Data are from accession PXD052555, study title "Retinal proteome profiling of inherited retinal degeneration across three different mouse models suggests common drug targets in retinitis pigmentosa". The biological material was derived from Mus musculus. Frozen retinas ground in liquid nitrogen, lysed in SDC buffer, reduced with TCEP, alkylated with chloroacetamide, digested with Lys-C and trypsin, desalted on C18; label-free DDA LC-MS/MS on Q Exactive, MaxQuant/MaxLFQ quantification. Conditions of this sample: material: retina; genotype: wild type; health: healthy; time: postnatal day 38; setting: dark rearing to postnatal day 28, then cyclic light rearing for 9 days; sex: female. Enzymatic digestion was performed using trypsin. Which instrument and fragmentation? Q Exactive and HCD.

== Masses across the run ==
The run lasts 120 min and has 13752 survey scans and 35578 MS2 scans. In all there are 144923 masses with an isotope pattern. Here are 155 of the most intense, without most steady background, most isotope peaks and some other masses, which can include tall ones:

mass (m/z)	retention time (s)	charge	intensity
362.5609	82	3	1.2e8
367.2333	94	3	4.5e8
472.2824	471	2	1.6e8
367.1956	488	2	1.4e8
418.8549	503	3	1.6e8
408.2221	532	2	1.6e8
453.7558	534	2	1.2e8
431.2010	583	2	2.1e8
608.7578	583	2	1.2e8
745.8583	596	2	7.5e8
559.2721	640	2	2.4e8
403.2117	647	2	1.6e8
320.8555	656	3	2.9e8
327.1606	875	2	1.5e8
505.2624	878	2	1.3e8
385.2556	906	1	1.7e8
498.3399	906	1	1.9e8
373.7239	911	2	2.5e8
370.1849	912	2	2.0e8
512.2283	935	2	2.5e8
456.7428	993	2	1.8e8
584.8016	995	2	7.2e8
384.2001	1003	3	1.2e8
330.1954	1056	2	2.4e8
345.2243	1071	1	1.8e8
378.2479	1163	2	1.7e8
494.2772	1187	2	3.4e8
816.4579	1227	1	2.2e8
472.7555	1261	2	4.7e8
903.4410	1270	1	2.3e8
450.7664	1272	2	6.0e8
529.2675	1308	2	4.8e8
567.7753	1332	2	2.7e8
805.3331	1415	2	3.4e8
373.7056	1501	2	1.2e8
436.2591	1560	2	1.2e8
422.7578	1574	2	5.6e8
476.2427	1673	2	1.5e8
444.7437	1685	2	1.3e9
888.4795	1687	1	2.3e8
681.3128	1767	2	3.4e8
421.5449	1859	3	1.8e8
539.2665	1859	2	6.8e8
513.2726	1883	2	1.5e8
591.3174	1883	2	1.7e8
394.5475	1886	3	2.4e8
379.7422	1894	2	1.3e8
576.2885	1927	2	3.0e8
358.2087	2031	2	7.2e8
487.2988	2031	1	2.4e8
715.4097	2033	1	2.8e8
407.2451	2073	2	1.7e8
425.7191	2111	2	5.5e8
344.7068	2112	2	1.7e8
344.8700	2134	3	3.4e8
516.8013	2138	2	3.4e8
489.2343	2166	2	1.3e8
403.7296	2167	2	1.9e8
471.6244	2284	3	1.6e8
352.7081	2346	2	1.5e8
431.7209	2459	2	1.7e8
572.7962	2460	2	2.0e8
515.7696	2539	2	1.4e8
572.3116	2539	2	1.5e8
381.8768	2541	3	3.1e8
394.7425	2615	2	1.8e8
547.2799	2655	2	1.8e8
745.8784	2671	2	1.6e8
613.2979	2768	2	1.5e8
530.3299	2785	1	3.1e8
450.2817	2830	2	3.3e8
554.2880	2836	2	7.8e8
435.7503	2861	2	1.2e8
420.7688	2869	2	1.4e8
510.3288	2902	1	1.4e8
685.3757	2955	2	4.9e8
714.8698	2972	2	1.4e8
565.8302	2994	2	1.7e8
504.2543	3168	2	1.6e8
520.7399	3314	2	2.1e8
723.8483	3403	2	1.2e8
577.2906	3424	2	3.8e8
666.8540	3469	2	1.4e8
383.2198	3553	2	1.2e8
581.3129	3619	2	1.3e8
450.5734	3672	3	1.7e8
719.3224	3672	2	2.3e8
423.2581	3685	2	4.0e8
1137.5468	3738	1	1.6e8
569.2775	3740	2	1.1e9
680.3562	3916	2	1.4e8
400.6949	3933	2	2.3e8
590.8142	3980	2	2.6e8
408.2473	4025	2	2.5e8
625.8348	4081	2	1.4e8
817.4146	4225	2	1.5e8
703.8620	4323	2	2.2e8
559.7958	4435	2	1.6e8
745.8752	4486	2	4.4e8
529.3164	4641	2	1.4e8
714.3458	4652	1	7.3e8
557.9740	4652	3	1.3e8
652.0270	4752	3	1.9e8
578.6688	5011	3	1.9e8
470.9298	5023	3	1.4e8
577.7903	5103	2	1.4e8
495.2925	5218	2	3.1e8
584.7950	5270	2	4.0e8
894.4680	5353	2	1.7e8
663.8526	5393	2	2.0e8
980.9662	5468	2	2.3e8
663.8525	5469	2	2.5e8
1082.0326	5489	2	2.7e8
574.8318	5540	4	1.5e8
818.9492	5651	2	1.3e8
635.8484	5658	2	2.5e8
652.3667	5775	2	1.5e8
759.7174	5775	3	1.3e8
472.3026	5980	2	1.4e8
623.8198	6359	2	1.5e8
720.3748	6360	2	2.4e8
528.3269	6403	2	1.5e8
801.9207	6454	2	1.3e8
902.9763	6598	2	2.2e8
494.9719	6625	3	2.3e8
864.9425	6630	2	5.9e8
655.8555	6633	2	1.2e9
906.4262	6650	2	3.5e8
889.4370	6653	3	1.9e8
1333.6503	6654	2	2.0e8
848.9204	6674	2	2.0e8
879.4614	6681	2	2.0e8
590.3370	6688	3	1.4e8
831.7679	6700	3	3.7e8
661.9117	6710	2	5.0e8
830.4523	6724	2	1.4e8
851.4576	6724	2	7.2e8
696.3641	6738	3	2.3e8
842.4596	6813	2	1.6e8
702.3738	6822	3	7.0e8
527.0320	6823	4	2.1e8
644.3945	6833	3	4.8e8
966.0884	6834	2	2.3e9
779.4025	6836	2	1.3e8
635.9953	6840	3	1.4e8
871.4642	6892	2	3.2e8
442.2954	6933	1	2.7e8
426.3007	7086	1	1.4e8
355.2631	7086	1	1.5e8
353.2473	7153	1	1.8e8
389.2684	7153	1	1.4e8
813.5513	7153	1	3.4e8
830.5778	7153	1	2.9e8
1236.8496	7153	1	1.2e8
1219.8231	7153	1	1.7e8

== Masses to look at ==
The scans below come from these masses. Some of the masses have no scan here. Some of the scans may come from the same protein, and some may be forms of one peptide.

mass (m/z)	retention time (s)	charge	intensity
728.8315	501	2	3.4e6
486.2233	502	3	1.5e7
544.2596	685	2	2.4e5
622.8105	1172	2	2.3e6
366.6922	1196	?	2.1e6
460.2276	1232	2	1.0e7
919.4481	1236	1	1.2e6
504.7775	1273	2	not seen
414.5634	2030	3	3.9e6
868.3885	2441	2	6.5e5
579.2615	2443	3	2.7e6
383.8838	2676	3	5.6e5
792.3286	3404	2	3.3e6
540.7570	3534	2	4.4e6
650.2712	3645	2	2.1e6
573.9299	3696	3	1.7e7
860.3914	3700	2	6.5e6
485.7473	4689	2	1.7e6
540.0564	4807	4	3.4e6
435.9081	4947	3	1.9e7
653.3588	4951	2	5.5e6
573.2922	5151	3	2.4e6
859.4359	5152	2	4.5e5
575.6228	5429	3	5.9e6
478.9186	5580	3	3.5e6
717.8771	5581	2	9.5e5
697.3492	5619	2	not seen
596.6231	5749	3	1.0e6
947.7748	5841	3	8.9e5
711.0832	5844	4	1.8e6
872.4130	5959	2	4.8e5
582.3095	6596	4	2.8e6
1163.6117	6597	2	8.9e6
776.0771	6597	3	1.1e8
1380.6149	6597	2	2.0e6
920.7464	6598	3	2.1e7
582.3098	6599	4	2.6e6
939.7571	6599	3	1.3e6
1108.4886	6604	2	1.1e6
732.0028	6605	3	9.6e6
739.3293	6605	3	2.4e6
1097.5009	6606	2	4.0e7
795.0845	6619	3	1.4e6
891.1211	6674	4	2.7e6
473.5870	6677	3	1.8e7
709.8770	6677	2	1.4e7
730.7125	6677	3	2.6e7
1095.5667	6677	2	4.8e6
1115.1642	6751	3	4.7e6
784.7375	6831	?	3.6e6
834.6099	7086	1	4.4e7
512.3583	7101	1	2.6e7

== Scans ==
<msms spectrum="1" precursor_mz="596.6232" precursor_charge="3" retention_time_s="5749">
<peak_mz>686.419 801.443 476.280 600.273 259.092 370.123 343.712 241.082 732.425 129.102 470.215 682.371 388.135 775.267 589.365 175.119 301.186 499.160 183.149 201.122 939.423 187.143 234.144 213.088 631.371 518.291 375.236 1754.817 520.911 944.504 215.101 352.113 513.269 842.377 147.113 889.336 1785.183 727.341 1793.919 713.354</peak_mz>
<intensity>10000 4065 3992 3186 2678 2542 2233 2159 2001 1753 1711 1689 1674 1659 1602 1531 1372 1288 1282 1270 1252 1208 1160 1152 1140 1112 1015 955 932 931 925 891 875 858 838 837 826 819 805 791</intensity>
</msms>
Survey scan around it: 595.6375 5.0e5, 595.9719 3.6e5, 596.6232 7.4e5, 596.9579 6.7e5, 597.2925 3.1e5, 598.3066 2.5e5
Top hit: EEEEEELVDPLTTVR
ID confidence: high
Annotation:
mz,ion
686.419,y6
801.443,y7
476.280,y4
259.092,b2
370.123,b3-H2O
343.712,y6(2+)
241.082,b2-H2O
388.135,b3
775.267,b6
589.365,y5
175.119,y1
499.160,b4-H2O
201.122,TV internal
213.088,DP internal
375.236,y3
215.101,VD internal

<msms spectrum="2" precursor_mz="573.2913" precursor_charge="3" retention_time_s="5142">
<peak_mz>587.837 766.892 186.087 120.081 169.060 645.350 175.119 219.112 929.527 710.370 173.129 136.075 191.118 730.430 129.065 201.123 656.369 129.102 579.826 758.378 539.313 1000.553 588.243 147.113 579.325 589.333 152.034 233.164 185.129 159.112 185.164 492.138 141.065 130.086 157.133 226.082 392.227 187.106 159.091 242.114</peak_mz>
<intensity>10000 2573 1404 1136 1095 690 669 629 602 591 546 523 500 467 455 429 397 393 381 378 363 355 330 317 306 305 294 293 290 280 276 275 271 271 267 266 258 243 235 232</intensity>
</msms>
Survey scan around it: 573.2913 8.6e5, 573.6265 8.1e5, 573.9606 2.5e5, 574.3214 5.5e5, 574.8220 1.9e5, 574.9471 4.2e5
Top hit: GQNEDPGSLLTQFRR
ID confidence: fairly high
Annotation:
mz,ion
587.837,y10(2+)
766.892,y13(2+)
186.087,b2
120.081,F immonium
169.060,b2-NH3
645.350,y11(2+)
175.119,y1
173.129,SL-CO internal
201.123,SL internal
579.826,y10-NH3(2+)+i
758.378,y13-NH3(2+)
539.313,y9(2+)
579.325,y10-NH3(2+)
242.114,PGS internal

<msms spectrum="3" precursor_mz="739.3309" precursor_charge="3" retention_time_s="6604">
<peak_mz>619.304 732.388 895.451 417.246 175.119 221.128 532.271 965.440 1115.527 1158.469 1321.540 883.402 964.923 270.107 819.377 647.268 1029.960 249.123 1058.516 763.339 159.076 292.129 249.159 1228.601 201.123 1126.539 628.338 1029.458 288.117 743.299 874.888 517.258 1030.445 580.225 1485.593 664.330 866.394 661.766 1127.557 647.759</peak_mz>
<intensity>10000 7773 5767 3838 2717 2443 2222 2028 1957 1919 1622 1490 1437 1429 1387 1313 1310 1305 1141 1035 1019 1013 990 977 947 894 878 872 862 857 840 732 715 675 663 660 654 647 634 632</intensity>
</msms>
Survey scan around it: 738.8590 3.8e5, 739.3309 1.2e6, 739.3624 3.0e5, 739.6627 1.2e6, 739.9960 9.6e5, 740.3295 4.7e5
Top hit: ASEYQLNDSAGYYLSDLER + a sodium ion in place of a proton (+21.982 Da) (site open)
ID confidence: fairly high
Annotation:
mz,ion
619.304,y5
732.388,y6
895.451,y7
417.246,y3
175.119,y1
532.271,y4
1115.527,y9
1158.469,b11
1321.540,b12
883.402,y15(2+)
270.107,b3-H2O
819.377,y14(2+)
1029.960,y17(2+)+i
1058.516,y8
159.076,b2
292.129,YQ internal
201.123,LS internal
1029.458,y17(2+)
288.117,b3
874.888,y15-NH3(2+)

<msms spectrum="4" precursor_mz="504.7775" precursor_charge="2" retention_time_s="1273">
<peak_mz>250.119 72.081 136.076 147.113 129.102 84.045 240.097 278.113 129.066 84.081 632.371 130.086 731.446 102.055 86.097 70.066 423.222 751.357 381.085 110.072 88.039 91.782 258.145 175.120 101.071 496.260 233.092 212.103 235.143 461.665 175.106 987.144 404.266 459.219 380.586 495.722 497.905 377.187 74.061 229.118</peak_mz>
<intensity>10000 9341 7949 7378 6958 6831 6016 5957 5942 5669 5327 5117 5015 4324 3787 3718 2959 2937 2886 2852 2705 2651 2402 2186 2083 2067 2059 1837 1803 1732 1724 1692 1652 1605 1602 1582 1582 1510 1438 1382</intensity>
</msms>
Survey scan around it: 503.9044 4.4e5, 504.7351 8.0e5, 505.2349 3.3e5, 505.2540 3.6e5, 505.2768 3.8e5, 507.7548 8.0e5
Top hit: NYVEVTRK
ID confidence: fairly high
Annotation:
mz,ion
250.119,a2
72.081,V immonium
136.076,Y immonium
147.113,y1
129.102,y1-H2O
84.045,E-H2O immonium
278.113,b2
84.081,K-NH3 immonium
632.371,y5
130.086,y1-NH3
731.446,y6
102.055,E immonium
496.260,p-NH3(2+)
404.266,y3
377.187,b3
74.061,T immonium
229.118,VE internal

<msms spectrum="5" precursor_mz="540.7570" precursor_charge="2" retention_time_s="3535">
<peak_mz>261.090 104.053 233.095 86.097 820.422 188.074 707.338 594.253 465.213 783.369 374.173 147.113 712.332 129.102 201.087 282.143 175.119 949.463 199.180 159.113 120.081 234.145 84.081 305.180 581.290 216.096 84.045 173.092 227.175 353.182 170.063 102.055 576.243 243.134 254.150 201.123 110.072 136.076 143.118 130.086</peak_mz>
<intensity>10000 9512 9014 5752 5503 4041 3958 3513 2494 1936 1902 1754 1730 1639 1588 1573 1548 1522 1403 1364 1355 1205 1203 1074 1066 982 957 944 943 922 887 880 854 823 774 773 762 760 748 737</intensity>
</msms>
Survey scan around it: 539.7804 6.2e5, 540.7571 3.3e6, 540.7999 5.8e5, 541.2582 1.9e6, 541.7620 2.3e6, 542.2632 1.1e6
Top hit: MELLEC[+57.0215]ASK
ID confidence: high
Annotation:
mz,ion
261.090,b2
104.053,M immonium
233.095,a2
86.097,L/I immonium
820.422,y7
707.338,y6
594.253,y5
465.213,y4
374.173,b3
147.113,y1
129.102,y1-H2O
949.463,y8
199.180,LL-CO internal
234.145,y2
84.081,K-NH3 immonium
305.180,y3
84.045,E-H2O immonium
227.175,LL internal
102.055,E immonium
576.243,y5-H2O
243.134,EL internal
130.086,y1-NH3

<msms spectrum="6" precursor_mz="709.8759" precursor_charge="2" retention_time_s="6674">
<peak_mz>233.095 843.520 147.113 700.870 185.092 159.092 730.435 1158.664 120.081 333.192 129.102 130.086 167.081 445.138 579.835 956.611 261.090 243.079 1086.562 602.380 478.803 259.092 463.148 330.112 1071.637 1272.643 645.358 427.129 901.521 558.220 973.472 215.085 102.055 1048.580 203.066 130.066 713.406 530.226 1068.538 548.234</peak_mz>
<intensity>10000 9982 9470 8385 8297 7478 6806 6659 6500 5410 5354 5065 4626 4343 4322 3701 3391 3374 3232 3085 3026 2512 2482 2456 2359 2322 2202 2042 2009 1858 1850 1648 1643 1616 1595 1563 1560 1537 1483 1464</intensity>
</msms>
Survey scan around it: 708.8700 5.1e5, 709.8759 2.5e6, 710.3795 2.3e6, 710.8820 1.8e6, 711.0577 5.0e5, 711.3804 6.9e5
Top hit: EMSDIIQRLWK
ID confidence: high
Annotation:
mz,ion
233.095,a2
843.520,y6
147.113,y1
700.870,p-H2O(2+)
159.092,W immonium
730.435,y5
1158.664,y9
333.192,y2
129.102,y1-H2O
130.086,y1-NH3
445.138,b4-H2O
579.835,y9(2+)
956.611,y7
261.090,b2
243.079,b2-H2O
1086.562,b9
602.380,y4
478.803,y7(2+)
463.148,b4
330.112,b3-H2O
1071.637,y8
1272.643,b10
645.358,y10(2+)
558.220,b5-H2O
973.472,b8
102.055,a1
203.066,SD internal
713.406,y5-NH3
1068.538,b9-H2O

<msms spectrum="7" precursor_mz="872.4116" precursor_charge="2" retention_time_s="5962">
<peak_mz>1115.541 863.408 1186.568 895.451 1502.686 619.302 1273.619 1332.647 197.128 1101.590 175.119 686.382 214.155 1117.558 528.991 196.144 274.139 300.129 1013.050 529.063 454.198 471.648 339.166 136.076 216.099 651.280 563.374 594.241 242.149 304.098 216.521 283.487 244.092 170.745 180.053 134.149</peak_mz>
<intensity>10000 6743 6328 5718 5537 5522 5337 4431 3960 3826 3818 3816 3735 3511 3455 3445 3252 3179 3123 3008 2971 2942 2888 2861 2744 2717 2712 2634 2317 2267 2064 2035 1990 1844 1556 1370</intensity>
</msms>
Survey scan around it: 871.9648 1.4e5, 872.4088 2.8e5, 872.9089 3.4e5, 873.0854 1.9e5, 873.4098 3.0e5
Against scan 3, this peptide measures about 472.16 Da lighter. Recurring here: scan 3's y1, y5, y7 and y9.
Top hit: QLNDSAGYYLSDLER
ID confidence: high
Annotation:
mz,ion
1115.541,y9
863.408,p-H2O(2+)
1186.568,y10
895.451,y7
1502.686,y13
619.302,y5
1273.619,y11
175.119,y1
214.155,a2
454.198,b4-NH3
339.166,b3-NH3
136.076,Y immonium
216.099,SAG internal
242.149,b2

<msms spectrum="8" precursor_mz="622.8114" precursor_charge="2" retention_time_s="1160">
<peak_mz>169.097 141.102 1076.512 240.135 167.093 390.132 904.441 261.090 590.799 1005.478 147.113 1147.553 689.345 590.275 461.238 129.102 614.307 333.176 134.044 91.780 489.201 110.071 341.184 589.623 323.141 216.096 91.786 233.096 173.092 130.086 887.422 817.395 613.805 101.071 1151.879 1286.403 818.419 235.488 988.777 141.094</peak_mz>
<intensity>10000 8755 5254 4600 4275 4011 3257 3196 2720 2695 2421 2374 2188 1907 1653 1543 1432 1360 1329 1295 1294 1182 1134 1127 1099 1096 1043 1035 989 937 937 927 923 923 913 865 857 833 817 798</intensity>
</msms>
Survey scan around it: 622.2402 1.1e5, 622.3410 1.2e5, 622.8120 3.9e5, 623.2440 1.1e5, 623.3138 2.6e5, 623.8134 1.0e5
Top hit: PAATSQVEGAGEK
ID confidence: high
Annotation:
mz,ion
169.097,b2
141.102,a2
1076.512,y11
240.135,b3
904.441,y9
1005.478,y10
147.113,y1
1147.553,y12
689.345,y7
590.275,y6
461.238,y5
129.102,y1-H2O
614.307,p-NH3(2+)
333.176,y3
341.184,b4
216.096,SQ internal
173.092,AT internal
130.086,y1-NH3
887.422,y9-NH3
817.395,y8
613.805,p-H2O(2+)
101.071,Q immonium

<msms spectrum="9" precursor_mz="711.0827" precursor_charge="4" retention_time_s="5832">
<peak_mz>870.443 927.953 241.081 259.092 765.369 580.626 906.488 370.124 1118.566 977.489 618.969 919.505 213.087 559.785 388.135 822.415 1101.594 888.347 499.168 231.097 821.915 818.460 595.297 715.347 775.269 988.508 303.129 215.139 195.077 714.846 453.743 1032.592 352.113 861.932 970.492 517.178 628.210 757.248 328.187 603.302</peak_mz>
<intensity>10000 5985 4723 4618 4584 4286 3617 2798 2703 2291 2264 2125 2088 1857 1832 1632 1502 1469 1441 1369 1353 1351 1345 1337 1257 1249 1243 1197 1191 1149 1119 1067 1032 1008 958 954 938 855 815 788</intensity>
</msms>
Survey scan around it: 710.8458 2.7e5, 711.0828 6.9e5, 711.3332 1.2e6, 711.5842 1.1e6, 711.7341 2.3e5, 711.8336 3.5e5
Against scan 1, the neutral mass is about 1053.45 Da heavier. The peaks in common include scan 1's b2, b3 and b6. Moved by the same mass, divided by the ion's charge: that scan's y6(2+) to 870.443 (y14(2+) here).
Top hit: EEEEEELVDPLTTVREHC[+57.0215]EQLEK
ID confidence: fairly high
Annotation:
mz,ion
870.443,y14(2+)
927.953,y15(2+)
241.081,b2-H2O
259.092,b2
765.369,y12(2+)
580.626,y14(3+)
370.124,b3-H2O
977.489,y16(2+)
618.969,y15(3+)
213.087,DP internal
388.135,b3
822.415,y13(2+)+i
888.347,b7
499.168,b4-H2O
231.097,a2
821.915,y13(2+)
715.347,y11(2+)+i
775.269,b6
215.139,LT internal
714.846,y11(2+)
861.932,y14-NH3(2+)
517.178,b4
628.210,b5-H2O
757.248,b6-H2O
328.187,LVD internal

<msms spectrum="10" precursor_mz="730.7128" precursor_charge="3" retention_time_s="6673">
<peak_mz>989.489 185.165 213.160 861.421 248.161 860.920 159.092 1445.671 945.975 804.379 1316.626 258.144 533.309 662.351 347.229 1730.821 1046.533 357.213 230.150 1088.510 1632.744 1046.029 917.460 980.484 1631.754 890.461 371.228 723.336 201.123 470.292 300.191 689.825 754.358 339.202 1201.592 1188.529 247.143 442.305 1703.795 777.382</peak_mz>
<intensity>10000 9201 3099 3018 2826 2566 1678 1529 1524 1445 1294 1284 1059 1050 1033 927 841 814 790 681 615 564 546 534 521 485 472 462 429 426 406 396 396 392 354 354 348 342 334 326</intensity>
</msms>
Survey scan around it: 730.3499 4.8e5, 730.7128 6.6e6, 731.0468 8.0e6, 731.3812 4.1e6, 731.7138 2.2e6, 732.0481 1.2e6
Top hit: VISGILTQGRC[+57.0215]DIDEWVTK
ID confidence: high
Annotation:
mz,ion
989.489,y17(2+)
185.165,a2
213.160,b2
861.421,y14(2+)+i
248.161,y2
860.920,y14(2+)
159.092,W immonium
945.975,y16(2+)
804.379,y13(2+)
258.144,ISG internal
533.309,y4
662.351,y5
347.229,y3
1046.533,y18(2+)+i
357.213,b4
230.150,y2-H2O
1046.029,y18(2+)
917.460,y15(2+)
980.484,y17-H2O(2+)
890.461,y7
371.228,ISGI internal
201.123,IS internal
470.292,b5
300.191,b3
689.825,y11(2+)
339.202,b4-H2O
442.305,a5
1703.795,y14-NH3
777.382,y6

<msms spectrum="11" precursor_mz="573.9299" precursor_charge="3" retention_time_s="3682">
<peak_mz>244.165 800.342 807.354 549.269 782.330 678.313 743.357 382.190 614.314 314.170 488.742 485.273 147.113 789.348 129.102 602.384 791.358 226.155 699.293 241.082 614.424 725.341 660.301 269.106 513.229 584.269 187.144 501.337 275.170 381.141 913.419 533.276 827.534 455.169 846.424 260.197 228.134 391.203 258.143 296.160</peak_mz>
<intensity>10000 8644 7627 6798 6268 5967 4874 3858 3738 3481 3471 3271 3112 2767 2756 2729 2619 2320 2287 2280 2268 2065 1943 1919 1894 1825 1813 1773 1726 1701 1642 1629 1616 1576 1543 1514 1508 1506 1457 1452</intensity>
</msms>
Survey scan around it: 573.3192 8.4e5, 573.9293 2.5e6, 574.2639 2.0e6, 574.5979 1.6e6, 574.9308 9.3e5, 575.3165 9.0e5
Top hit: LMHMADTIEEGTM[+15.9949]PK
ID confidence: high
Annotation:
mz,ion
244.165,y2
800.342,b7
807.354,y7
549.269,y5
782.330,b7-H2O
678.313,y6
743.357,y7-CH4SO
382.190,b3
614.314,y6-CH4SO
485.273,y5-CH4SO
147.113,y1
789.348,y7-H2O
129.102,y1-H2O
226.155,y2-H2O
699.293,b6
660.301,y6-H2O
269.106,MH internal
513.229,b4
584.269,b5
913.419,b8
455.169,HMAD internal
391.203,y3

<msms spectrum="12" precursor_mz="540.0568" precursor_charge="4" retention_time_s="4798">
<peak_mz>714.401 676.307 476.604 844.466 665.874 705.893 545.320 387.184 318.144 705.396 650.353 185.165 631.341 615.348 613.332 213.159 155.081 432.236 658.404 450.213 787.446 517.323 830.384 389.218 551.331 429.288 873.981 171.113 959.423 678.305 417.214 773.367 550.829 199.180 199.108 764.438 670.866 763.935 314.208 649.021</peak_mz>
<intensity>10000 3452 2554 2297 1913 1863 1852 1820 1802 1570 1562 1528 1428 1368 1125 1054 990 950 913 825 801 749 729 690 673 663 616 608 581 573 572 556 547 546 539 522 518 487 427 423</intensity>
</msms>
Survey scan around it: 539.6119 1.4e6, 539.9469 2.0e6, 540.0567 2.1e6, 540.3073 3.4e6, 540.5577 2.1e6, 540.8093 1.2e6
Top hit: LVTPGYVPTEQDVLRSRVK
ID confidence: high
Annotation:
mz,ion
714.401,y12(2+)
476.604,y12(3+)
665.874,y11(2+)
705.893,y12-NH3(2+)
318.144,PGY internal
705.396,y12-H2O(2+)
185.165,a2
631.341,b6
615.348,y10(2+)
613.332,b6-H2O
213.159,b2
155.081,PG internal
551.331,y9(2+)+i
429.288,y7(2+)
873.981,y15(2+)
171.113,TP-CO internal
417.214,PGYV internal
550.829,y9(2+)
199.108,TP internal
764.438,y13(2+)+i
763.935,y13(2+)
314.208,b3
649.021,y17(3+)

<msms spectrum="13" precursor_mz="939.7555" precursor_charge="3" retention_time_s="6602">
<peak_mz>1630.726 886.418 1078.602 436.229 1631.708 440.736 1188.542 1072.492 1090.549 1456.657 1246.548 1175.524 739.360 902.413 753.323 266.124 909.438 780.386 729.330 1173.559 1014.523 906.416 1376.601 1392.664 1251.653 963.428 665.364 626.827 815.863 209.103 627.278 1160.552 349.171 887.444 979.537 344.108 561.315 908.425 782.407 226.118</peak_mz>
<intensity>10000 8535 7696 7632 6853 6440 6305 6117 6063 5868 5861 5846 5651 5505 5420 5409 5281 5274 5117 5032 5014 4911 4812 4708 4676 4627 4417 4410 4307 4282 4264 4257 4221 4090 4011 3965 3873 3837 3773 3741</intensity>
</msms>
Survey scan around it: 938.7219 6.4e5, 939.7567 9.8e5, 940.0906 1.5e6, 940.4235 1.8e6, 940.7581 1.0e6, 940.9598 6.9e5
Top hit: [+57.0215]-AHLSIC[+57.0215]FPDYDGPNTYEDAGNYIK
ID confidence: very low
Other possibilities: AH[+57.0215]LSIC[+57.0215]FPDYDGPNTYEDAGNYIK - very low
Annotation (first sequence):
mz,ion
886.418,b7
1072.492,y9
739.360,b6
266.124,b2
909.438,y8
780.386,y7
1173.559,y10
1376.601,b11
665.364,y6
561.315,b5-H2O

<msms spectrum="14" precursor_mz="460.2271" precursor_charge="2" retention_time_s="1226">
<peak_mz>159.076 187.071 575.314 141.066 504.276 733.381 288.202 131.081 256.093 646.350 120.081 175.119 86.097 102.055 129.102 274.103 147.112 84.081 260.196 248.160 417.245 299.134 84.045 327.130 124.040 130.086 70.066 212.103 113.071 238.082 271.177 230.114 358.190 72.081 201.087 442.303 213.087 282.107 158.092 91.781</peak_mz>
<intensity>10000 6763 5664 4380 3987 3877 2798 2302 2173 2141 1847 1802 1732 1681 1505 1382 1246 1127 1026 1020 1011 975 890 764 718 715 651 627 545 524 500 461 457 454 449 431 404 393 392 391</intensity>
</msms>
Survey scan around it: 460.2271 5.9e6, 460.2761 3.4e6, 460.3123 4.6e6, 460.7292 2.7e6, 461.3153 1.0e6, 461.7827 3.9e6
Top hit: GESAASEIR
ID confidence: high
Annotation:
mz,ion
159.076,a2
187.071,b2
575.314,y5
504.276,y4
733.381,y7
288.202,y2
256.093,b3-H2O
646.350,y6
175.119,y1
86.097,L/I immonium
102.055,E immonium
274.103,b3
417.245,y3
84.045,E-H2O immonium
327.130,b4-H2O
212.103,SAA-H2O internal
271.177,y2-NH3
230.114,SAA internal
358.190,y7-H2O(2+)
158.092,y1-NH3

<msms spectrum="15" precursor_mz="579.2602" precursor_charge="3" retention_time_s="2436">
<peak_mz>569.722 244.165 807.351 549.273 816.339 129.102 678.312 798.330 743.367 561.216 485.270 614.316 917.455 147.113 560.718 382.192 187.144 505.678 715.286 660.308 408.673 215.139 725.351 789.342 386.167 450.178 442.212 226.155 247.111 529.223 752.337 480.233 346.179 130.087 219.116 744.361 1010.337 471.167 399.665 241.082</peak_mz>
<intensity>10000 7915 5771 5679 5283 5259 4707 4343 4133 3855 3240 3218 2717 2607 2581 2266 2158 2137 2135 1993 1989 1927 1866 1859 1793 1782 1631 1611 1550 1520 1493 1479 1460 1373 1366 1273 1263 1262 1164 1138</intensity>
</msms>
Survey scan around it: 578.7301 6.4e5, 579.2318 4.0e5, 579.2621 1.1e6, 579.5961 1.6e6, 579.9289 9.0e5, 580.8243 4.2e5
Compared with scan 11, the neutral mass is about 15.99 Da heavier. Shared peaks include scan 11's b3, y1, y2, y5, y6 and y7. Moved by the same mass: that scan's b4 to 529.223, b6 to 715.286, b7 to 816.339.
Top hit: LMHM[+15.9949]ADTIEEGTM[+15.9949]PK
ID confidence: fairly high
Other possibilities: LM[+15.9949]HMADTIEEGTM[+15.9949]PK - very low
Annotation (first sequence):
mz,ion
244.165,y2
807.351,y7
549.273,y5
816.339,b7
129.102,y1-H2O
678.312,y6
798.330,b7-H2O
485.270,y5-CH4SO
614.316,y6-CH4SO
147.113,y1
382.192,b3
187.144,TI-CO internal
715.286,b6
660.308,y6-H2O
408.673,b7(2+)
215.139,TI internal
789.342,y7-H2O
226.155,y2-H2O
529.223,b4
752.337,b7-CH4SO
130.087,y1-NH3
471.167,HM[+15.9949]AD internal
399.665,b7-H2O(2+)

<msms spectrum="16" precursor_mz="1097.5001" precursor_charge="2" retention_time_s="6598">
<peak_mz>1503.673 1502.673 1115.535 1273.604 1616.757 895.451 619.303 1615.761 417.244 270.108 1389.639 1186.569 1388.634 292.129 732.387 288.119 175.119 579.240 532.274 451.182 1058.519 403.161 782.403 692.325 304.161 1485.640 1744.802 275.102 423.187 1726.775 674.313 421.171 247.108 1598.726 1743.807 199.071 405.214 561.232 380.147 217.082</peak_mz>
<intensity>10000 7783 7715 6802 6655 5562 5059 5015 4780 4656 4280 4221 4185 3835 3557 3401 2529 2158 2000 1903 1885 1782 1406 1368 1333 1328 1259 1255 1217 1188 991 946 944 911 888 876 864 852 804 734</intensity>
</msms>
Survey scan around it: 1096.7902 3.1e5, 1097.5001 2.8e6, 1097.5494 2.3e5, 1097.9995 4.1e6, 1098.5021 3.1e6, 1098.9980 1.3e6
Against scan 3, this peptide measures about 21.99 Da lighter. The peaks in common include that scan's y1, y3, y4, y5, y6, y7, y8 and y9.
Top hit: ASEYQLNDSAGYYLSDLER
ID confidence: high
Annotation:
mz,ion
1503.673,y13+i
1502.673,y13
1115.535,y9
1273.604,y11
1616.757,y14+i
895.451,y7
619.303,y5
1615.761,y14
417.244,y3
270.108,b3-H2O
1389.639,y12+i
1186.569,y10
1388.634,y12
292.129,YQ internal
732.387,y6
288.119,b3
175.119,y1
579.240,b5
532.274,y4
451.182,b4
1058.519,y8
403.161,EYQ-H2O internal
692.325,b6
304.161,y2
1485.640,y13-NH3
1744.802,y15+i
423.187,a4
1726.775,y15-NH3
674.313,b6-H2O
421.171,EYQ internal
1598.726,y14-NH3
1743.807,y15
199.071,SE-H2O internal
405.214,YQL internal
561.232,b5-H2O
380.147,SEY internal
217.082,SE internal

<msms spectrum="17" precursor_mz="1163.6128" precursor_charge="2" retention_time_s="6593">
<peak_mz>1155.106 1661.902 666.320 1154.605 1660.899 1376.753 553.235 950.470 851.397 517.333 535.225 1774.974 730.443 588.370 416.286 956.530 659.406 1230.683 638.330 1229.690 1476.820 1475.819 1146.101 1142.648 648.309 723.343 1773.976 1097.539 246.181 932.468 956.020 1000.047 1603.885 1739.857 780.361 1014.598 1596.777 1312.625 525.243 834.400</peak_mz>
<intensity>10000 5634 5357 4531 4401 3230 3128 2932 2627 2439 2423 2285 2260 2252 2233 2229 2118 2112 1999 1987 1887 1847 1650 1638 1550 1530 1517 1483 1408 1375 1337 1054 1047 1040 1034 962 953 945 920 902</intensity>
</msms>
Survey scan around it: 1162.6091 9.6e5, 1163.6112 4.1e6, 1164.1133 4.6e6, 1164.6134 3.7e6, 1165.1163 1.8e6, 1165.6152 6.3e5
Top hit: EQASHLGGAVFSGAGNIAAATGLVK
ID confidence: high
Annotation:
mz,ion
1155.106,p-NH3(2+)
1661.902,y19+i
666.320,b6
1154.605,p-H2O(2+)
1660.899,y19
1376.753,y15
553.235,b5
950.470,b10
851.397,b9
517.333,y5
535.225,b5-H2O
1774.974,y20+i
730.443,y8
588.370,y6
416.286,y4
659.406,y7
1230.683,y14+i
1229.690,y14
1476.820,y16+i
1475.819,y16
1142.648,y13
648.309,b6-H2O
723.343,b7
1773.976,y20
1097.539,b11
246.181,y2
932.468,b10-H2O
956.020,y21(2+)
1603.885,y18
780.361,b8
1014.598,y11
1596.777,b17
1312.625,b14
525.243,a5
834.400,b18(2+)

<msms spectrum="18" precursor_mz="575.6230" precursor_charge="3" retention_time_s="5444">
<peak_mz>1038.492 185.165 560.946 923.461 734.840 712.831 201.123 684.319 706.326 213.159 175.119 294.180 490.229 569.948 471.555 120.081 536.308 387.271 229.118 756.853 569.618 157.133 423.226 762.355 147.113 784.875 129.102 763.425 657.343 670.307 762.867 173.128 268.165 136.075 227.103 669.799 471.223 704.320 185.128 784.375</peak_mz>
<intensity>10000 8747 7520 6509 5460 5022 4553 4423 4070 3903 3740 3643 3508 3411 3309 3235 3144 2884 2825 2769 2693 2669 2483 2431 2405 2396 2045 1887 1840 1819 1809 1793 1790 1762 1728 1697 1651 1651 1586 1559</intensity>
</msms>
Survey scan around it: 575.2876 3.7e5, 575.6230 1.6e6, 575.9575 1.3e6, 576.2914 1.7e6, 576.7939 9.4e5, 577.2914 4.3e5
Top hit: LVTPGYVPTEQDVLR + a calcium ion in place of two protons (+37.947 Da) (site open)
ID confidence: low
Annotation:
mz,ion
185.165,a2
706.326,y12(2+)
213.159,b2
175.119,y1
569.948,p-NH3(3+)
387.271,y3
756.853,y13(2+)
569.618,p-H2O(3+)
136.075,Y immonium
471.223,y12(3+)

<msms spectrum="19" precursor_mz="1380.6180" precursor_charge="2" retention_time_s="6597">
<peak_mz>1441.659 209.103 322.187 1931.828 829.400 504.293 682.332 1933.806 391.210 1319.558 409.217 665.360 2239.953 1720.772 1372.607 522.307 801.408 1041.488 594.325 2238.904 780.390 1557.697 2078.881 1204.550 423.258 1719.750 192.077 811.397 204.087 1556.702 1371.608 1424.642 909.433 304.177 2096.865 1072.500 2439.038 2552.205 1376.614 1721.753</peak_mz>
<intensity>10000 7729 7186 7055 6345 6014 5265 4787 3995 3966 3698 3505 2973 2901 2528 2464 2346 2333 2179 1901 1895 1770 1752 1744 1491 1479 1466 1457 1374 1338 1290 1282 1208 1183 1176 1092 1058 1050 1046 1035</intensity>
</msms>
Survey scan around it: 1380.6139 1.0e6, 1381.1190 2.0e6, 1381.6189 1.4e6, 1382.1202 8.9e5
Top hit: AHLSIC[+57.0215]FPDYDGPNTYEDAGNYIK
ID confidence: high
Annotation:
mz,ion
1441.659,y13
209.103,b2
322.187,b3
1931.828,y17
829.400,b7
504.293,b5-H2O
682.332,b6
391.210,b4-H2O
1319.558,b11
409.217,b4
665.360,y6
522.307,b5
801.408,a7
1041.488,b9
594.325,y5
2238.904,y19
780.390,y7
1557.697,y14+i
2078.881,y18
1204.550,b10
423.258,y3
1719.750,y15
811.397,b7-H2O
1556.702,y14
1371.608,p-H2O(2+)
1424.642,y13-NH3
909.433,y8
304.177,b3-H2O
1072.500,y9
2439.038,y21
1376.614,b12

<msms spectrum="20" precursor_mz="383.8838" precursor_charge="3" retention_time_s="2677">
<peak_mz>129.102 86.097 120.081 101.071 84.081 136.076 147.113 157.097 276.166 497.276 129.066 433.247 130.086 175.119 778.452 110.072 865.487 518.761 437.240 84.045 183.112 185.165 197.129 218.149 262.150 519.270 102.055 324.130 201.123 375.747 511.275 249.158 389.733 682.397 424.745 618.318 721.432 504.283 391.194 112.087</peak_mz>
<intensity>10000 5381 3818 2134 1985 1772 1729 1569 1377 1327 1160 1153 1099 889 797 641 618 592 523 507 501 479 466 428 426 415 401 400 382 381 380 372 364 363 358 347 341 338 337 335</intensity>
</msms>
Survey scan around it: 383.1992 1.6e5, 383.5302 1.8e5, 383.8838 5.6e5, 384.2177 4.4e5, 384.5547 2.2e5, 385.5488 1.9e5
Top hit: GVGASGSFRLAK
ID confidence: high
Annotation:
mz,ion
129.102,a2
86.097,L/I immonium
120.081,F immonium
101.071,GA-CO internal
84.081,K-NH3 immonium
147.113,y1
157.097,b2
497.276,y10(2+)
129.066,GA internal
433.247,y8(2+)
130.086,y1-NH3
778.452,y7
865.487,y8
218.149,y2
201.123,y2-NH3
389.733,y7(2+)
721.432,y6
112.087,R-NH3 immonium

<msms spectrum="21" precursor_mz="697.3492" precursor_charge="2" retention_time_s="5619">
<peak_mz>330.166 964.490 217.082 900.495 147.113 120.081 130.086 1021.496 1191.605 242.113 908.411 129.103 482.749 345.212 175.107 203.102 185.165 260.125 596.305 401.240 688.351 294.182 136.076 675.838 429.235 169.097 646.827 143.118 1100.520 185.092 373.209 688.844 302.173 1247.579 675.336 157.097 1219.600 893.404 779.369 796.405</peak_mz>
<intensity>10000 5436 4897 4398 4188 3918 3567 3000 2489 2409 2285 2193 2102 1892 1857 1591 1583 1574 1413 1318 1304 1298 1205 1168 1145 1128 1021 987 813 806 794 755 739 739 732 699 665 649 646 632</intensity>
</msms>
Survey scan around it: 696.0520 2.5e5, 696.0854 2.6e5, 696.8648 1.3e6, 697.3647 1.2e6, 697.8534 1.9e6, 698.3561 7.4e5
Top hit: TTGIIETQFSFK with a sodium ion in place of a proton (+21.982 Da) (unlocalised)
ID confidence: fairly high
Annotation:
mz,ion
147.113,y1
120.081,F immonium
130.086,y1-NH3
1021.496,y8
1191.605,y10
242.113,b3-H2O
908.411,y7
129.103,y1-H2O
345.212,a4
175.107,a2
203.102,b2
260.125,b3
596.305,y10(2+)
688.351,p-H2O(2+)
294.182,y2
646.827,y11(2+)
1100.520,b10
185.092,b2-H2O
373.209,b4
688.844,p-NH3(2+)
1247.579,b11
1219.600,a11

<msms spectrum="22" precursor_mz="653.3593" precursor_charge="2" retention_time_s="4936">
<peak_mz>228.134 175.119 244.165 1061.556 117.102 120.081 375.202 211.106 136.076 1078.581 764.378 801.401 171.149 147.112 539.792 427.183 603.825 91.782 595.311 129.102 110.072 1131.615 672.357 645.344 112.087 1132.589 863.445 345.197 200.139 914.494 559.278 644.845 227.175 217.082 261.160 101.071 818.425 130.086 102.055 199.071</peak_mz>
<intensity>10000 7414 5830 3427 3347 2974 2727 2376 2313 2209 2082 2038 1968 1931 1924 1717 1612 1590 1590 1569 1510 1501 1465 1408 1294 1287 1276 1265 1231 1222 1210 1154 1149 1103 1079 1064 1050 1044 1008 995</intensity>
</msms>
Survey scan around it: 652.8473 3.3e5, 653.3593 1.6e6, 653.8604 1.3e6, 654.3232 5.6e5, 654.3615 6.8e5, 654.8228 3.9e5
Top hit: VQFLELNMRR
ID confidence: high
Annotation:
mz,ion
228.134,b2
175.119,y1
1061.556,y8-NH3
120.081,F immonium
375.202,b3
211.106,b2-NH3
1078.581,y8
801.401,y6-NH3
539.792,y8(2+)
603.825,y9(2+)
595.311,y9-NH3(2+)
672.357,y5-NH3
645.344,p-NH3(2+)+i
112.087,R-NH3 immonium
345.197,y5(2+)
200.139,a2
914.494,y7-NH3
559.278,y4-NH3
644.845,p-NH3(2+)
261.160,FL internal
101.071,Q immonium
818.425,y6
102.055,E immonium

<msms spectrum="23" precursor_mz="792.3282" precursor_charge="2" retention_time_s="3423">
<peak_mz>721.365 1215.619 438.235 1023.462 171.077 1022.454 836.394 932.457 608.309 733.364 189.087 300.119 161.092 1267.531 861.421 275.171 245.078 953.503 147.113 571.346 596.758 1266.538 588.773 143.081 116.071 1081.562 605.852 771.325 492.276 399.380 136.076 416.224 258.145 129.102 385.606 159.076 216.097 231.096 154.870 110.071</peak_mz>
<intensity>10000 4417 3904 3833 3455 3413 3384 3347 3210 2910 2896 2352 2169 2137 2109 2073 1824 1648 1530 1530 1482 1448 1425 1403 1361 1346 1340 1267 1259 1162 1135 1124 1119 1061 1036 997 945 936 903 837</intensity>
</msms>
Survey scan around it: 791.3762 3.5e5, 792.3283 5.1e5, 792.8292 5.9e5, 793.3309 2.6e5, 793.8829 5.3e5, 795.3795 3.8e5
Top hit: STEDEGEDPWYQK
ID confidence: high
Annotation:
mz,ion
721.365,y5
438.235,y3
1023.462,y8+i
171.077,b2-H2O
1022.454,y8
836.394,y6
189.087,b2
300.119,b3-H2O
161.092,a2
275.171,y2
245.078,ED internal
147.113,y1
1266.538,y10
136.076,Y immonium
258.145,y2-NH3
129.102,y1-H2O
231.096,TE internal

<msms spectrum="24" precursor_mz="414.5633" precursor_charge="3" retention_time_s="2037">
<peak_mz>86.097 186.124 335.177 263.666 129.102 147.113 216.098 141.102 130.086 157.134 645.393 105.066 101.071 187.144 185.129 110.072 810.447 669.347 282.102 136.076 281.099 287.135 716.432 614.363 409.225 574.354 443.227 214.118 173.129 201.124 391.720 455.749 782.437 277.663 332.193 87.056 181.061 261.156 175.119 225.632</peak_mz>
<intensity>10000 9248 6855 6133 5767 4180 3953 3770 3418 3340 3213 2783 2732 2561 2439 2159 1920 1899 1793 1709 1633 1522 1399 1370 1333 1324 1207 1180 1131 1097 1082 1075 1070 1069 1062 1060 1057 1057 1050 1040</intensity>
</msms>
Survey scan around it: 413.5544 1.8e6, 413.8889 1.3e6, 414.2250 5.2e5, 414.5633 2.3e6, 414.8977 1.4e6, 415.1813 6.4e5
Top hit: IRFHDLQGQK
ID confidence: high
Annotation:
mz,ion
86.097,L/I immonium
335.177,b5(2+)
129.102,y1-H2O
147.113,y1
130.086,y1-NH3
101.071,Q immonium
110.072,H immonium
669.347,b5
443.227,y4-NH3
391.720,b6(2+)
455.749,b7(2+)
782.437,b6
277.663,b4(2+)
332.193,y3

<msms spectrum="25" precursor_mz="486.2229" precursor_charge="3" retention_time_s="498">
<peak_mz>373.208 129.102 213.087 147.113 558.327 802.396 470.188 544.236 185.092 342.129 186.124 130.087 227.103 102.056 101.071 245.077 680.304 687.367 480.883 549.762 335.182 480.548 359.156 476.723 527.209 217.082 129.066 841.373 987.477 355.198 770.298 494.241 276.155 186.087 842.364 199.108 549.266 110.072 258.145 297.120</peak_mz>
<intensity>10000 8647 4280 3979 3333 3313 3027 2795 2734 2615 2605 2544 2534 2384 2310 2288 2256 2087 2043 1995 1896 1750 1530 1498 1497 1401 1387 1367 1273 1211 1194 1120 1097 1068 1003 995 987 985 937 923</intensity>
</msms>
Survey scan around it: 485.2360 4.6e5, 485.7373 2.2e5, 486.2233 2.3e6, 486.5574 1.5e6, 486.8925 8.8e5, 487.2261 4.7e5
Top hit: PDEQGQDEGKPEK
ID confidence: high
Annotation:
mz,ion
373.208,y3
129.102,y1-H2O
213.087,b2
147.113,y1
558.327,y5
802.396,y7
470.188,b4
185.092,a2
342.129,b3
186.124,GK internal
130.087,y1-NH3
227.103,PE internal
102.056,E immonium
101.071,Q immonium
245.077,DE internal
680.304,y12(2+)
687.367,y6
480.883,p-NH3(3+)+i
549.762,y10-NH3(2+)
335.182,y6-H2O(2+)
480.548,p-NH3(3+)
527.209,b5
217.082,DE-CO internal
987.477,y9
355.198,y3-H2O
770.298,b7
494.241,y9(2+)
276.155,y2
186.087,QG internal
199.108,PE-CO internal
549.266,y10-H2O(2+)
258.145,y2-H2O

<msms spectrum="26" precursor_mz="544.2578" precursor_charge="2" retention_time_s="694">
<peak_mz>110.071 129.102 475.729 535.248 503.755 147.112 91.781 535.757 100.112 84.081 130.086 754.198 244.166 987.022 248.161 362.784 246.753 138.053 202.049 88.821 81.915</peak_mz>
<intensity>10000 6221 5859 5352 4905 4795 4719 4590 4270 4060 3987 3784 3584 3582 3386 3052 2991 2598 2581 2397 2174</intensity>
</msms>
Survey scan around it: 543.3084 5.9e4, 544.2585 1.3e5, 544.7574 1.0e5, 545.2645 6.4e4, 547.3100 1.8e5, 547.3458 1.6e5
Top hit: unassigned

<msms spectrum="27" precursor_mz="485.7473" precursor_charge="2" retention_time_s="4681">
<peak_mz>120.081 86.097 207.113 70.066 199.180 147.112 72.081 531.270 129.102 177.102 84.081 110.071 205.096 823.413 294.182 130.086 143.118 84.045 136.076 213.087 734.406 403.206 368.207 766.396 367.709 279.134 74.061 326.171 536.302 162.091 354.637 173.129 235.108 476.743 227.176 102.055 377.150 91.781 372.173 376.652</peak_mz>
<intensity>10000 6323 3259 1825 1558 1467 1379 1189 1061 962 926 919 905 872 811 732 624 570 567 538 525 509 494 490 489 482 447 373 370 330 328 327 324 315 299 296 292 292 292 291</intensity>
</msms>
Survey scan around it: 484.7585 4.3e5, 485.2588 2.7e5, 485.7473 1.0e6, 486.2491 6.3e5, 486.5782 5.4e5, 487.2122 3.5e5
Top hit: FGTEELFK
ID confidence: high
Annotation:
mz,ion
120.081,F immonium
86.097,L/I immonium
147.112,y1
129.102,y1-H2O
177.102,a2
84.081,K-NH3 immonium
205.096,b2
823.413,y7
294.182,y2
130.086,y1-NH3
84.045,E-H2O immonium
403.206,y7-H2O(2+)
766.396,y6
74.061,T immonium
536.302,y4
476.743,p-H2O(2+)
102.055,E immonium
372.173,EEL internal

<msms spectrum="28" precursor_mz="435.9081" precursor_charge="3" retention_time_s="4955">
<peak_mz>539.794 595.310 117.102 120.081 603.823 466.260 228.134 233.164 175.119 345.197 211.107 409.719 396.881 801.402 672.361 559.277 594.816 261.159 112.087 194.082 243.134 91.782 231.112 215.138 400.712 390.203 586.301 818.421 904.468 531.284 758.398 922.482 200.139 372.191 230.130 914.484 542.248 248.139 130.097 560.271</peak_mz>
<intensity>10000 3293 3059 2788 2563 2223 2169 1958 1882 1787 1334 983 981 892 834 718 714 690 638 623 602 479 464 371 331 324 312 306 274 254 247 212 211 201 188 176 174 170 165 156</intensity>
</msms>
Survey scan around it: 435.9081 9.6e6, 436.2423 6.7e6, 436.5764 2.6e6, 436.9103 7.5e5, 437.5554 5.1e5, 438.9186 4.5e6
The same neutral mass as scan 22, at another charge and at about the same time. The peaks in common include that scan's b2, y1, y5(2+), y6, y8(2+) and y9(2+).
Top hit: VQFLELNMRR
ID confidence: high
Annotation:
mz,ion
539.794,y8(2+)
595.310,y9-NH3(2+)
120.081,F immonium
603.823,y9(2+)
466.260,y7(2+)
228.134,b2
233.164,FL-CO internal
175.119,y1
345.197,y5(2+)
211.107,b2-NH3
409.719,y6(2+)
801.402,y6-NH3
672.361,y5-NH3
559.277,y4-NH3
594.816,y9-H2O(2+)
261.159,FL internal
112.087,R-NH3 immonium
243.134,LE internal
215.138,LE-CO internal
400.712,y6-H2O(2+)
390.203,FLE internal
818.421,y6
531.284,y8-NH3(2+)
200.139,a2
372.191,FLE-H2O internal
914.484,y7-NH3

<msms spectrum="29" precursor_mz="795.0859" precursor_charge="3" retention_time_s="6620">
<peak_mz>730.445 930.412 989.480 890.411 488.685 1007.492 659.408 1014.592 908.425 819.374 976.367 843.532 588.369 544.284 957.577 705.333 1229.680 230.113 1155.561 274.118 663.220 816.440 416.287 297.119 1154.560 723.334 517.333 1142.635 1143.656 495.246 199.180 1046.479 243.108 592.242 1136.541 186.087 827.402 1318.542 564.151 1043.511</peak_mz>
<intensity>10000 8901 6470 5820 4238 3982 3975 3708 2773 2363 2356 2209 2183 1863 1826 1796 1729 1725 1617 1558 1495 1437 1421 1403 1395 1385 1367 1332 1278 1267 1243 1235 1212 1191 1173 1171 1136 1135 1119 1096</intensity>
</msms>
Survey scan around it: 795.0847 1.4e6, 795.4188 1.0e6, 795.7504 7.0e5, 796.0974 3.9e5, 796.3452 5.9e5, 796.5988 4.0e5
Top hit: E[+57.0215]QASHLGGAVFSGAGNIAAATGLVK
ID confidence: low
Other possibilities: [+57.0215]-EQASHLGGAVFSGAGNIAAATGLVK - very low; EQASH[+57.0215]LGGAVFSGAGNIAAATGLVK - very low
Annotation (first sequence):
mz,ion
730.445,y8
989.480,b10-H2O
890.411,b9-H2O
1007.492,b10
659.408,y7
1014.592,y11
908.425,b9
819.374,b8-H2O
843.532,y9
588.369,y6
957.577,y10
705.333,b6-H2O
1229.680,y14
230.113,ATG internal
1155.561,b11+i
416.287,y4
297.119,b2-H2O
1154.560,b11
723.334,b6
517.333,y5
1142.635,y13
495.246,b10-H2O(2+)
243.108,AGN internal
592.242,b5-H2O
1136.541,b11-H2O
186.087,GGA internal
827.402,b17(2+)

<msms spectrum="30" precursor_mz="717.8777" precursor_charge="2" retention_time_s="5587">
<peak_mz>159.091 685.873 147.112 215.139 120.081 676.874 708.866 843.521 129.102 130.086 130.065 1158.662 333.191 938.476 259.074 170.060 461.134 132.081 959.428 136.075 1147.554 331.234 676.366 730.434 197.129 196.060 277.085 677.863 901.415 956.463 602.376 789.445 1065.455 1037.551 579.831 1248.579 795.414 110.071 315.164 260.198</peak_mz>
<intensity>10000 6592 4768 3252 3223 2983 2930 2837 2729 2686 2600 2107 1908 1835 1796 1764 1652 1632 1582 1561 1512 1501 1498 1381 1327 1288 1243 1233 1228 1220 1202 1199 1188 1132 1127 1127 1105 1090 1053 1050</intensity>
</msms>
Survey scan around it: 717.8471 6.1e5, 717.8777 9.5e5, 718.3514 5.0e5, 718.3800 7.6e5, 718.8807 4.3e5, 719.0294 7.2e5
Compared with scan 6, this peptide measures about 16.00 Da heavier. The peaks in common include scan 6's y1, y2, y4, y5, y6, y9 and y9(2+). Shifted by that mass: that scan's b2 to 277.085.
Top hit: EM[+15.9949]SDIIQRLWK
ID confidence: high
Annotation:
mz,ion
159.091,W immonium
685.873,p-CH4SO(2+)
147.112,y1
708.866,p-H2O(2+)
843.521,y6
129.102,y1-H2O
130.086,y1-NH3
1158.662,y9
333.191,y2
259.074,b2-H2O
461.134,b4-H2O
730.434,y5
277.085,b2
602.376,y4
579.831,y9(2+)

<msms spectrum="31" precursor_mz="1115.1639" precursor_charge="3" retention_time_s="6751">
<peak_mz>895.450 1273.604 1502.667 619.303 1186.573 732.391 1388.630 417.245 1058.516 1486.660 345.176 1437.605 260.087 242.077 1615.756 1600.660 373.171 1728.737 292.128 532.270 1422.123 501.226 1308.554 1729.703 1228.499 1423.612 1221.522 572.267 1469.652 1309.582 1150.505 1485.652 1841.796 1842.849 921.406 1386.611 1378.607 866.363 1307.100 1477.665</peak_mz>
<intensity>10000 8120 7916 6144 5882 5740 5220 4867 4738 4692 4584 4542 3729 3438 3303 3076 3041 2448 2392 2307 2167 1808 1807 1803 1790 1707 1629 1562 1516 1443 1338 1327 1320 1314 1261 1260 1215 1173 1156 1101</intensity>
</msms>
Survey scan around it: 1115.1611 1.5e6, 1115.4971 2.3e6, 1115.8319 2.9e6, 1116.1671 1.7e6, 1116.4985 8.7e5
Relative to scan 16, this peptide measures about 1149.48 Da heavier. Shared peaks include scan 16's y6, y7, y8, y10, y11, y12, y13 and y14. Moved by the same mass: scan 16's b3 to 1437.605 (b13 here), b4 to 1600.660 (b14 here), b5 to 1728.737 (b15 here), b6 to 1841.796 (b16 here).
Top hit: DSGIQAC[+57.0215]FDRASEYQLNDSAGYYLSDLER
ID confidence: high
Annotation:
mz,ion
895.450,y7
1273.604,y11
1502.667,y13
619.303,y5
1186.573,y10
732.391,y6
1388.630,y12
417.245,y3
1058.516,y8
345.176,a4
1437.605,b13
260.087,b3
242.077,b3-H2O
1615.756,y14
1600.660,b14
373.171,b4
1728.737,b15
292.128,YQ internal
532.270,y4
1422.123,y24(2+)
501.226,b5
1308.554,b12
1221.522,b11
572.267,b6
1150.505,b10
1485.652,y13-NH3
1841.796,b16
921.406,b16(2+)
1386.611,y23(2+)

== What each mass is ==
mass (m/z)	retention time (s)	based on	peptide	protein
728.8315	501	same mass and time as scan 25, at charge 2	PDEQGQDEGKPEK	Tceal3
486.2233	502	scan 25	PDEQGQDEGKPEK	Tceal3
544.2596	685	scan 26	unknown	-
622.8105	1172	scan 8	PAATSQVEGAGEK	Znf512
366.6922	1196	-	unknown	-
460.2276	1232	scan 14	GESAASEIR	Rdh12
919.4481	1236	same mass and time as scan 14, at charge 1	GESAASEIR	Rdh12
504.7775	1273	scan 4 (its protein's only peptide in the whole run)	NYVEVTRK	Mtx1 (rests on one peptide)
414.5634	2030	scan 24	IRFHDLQGQK	Rdh12
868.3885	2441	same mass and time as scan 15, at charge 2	LMHM[+15.9949]ADTIEEGTM[+15.9949]PK (site uncertain)	Gnat1
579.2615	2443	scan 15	LMHM[+15.9949]ADTIEEGTM[+15.9949]PK (site uncertain)	Gnat1
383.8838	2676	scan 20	GVGASGSFRLAK	H1-0
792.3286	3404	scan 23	STEDEGEDPWYQK	Rs1
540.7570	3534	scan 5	MELLEC[+57.0215]ASK	Rs1
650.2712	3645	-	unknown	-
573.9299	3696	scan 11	LMHMADTIEEGTM[+15.9949]PK	Gnat1
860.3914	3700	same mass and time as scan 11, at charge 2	LMHMADTIEEGTM[+15.9949]PK	Gnat1
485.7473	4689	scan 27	FGTEELFK	Chd4 (or a close relative)
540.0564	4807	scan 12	LVTPGYVPTEQDVLRSRVK	Gnat1
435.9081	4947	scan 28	VQFLELNMRR	Gnat1
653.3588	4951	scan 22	VQFLELNMRR	Gnat1
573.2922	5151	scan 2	GQNEDPGSLLTQFRR	Slc3a2
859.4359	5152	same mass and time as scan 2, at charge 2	GQNEDPGSLLTQFRR	Slc3a2
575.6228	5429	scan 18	LVTPGYVPTEQDVLR and a calcium ion in place of two protons (+37.947 Da), position not fixed by the fragments (only a guess)	Gnat1, if the peptide is right
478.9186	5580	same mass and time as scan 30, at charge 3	EM[+15.9949]SDIIQRLWK	Gnat1
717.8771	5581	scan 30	EM[+15.9949]SDIIQRLWK	Gnat1
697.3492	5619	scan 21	TTGIIETQFSFK + a sodium ion in place of a proton (+21.982 Da) (site open)	Gnat1 (or a close relative)
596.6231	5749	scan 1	EEEEEELVDPLTTVR	Uqcrh
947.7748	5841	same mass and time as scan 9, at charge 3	EEEEEELVDPLTTVREHC[+57.0215]EQLEK	Uqcrh
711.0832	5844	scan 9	EEEEEELVDPLTTVREHC[+57.0215]EQLEK	Uqcrh
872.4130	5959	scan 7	QLNDSAGYYLSDLER	Gnat1
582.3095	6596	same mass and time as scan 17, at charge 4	EQASHLGGAVFSGAGNIAAATGLVK	Sncb
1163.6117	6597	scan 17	EQASHLGGAVFSGAGNIAAATGLVK	Sncb
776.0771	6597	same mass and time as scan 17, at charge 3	EQASHLGGAVFSGAGNIAAATGLVK	Sncb
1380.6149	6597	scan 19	AHLSIC[+57.0215]FPDYDGPNTYEDAGNYIK	Gnat1
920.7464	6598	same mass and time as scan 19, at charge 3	AHLSIC[+57.0215]FPDYDGPNTYEDAGNYIK	Gnat1
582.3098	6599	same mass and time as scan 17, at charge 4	EQASHLGGAVFSGAGNIAAATGLVK	Sncb
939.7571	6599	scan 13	[+57.0215]-AHLSIC[+57.0215]FPDYDGPNTYEDAGNYIK (only a guess)	Gnat1, if the peptide is right
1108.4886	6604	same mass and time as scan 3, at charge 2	ASEYQLNDSAGYYLSDLER plus a sodium ion in place of a proton (+21.982 Da), site not determined	Gnat1
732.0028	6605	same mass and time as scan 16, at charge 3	ASEYQLNDSAGYYLSDLER	Gnat1
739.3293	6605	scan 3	ASEYQLNDSAGYYLSDLER and a sodium ion in place of a proton (+21.982 Da), position not fixed by the fragments	Gnat1
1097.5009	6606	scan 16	ASEYQLNDSAGYYLSDLER	Gnat1
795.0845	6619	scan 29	E[+57.0215]QASHLGGAVFSGAGNIAAATGLVK (only a guess)	Sncb, if the peptide is right
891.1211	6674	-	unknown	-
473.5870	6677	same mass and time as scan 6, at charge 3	EMSDIIQRLWK	Gnat1
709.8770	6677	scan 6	EMSDIIQRLWK	Gnat1
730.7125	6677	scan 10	VISGILTQGRC[+57.0215]DIDEWVTK	Rs1
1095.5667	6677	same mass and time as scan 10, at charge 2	VISGILTQGRC[+57.0215]DIDEWVTK	Rs1
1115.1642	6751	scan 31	DSGIQAC[+57.0215]FDRASEYQLNDSAGYYLSDLER	Gnat1
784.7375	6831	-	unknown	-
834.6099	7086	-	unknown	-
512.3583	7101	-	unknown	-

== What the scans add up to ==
- Scans 1 and 9: 2 peptides of Cytochrome b-c1 complex subunit 6, mitochondrial (Uqcrh, P99028). These scans cover residues 18-40 of its 89 residues.
- Scans 3, 6, 7, 11, 12, 15, 16, 19, 21, 22, 28, 30 and 31: 9 peptides of Guanine nucleotide-binding protein G(t) subunit alpha-1 (Gnat1, P20612). These scans cover residues 103-188 and 277-310 of its 350 residues. 1 of the peptides could also come from a close relative. Scans 13 and 18 may belong here too.
- Scans 5, 10 and 23: 3 peptides of Retinoschisin (Rs1, Q9Z1L4). These scans cover residues 24-36, 132-150 and 214-222 of its 224 residues.
- Scans 14 and 24: 2 peptides of Retinol dehydrogenase 12 (Rdh12, Q8BYK4). These scans cover residues 76-84 and 183-192 of its 316 residues.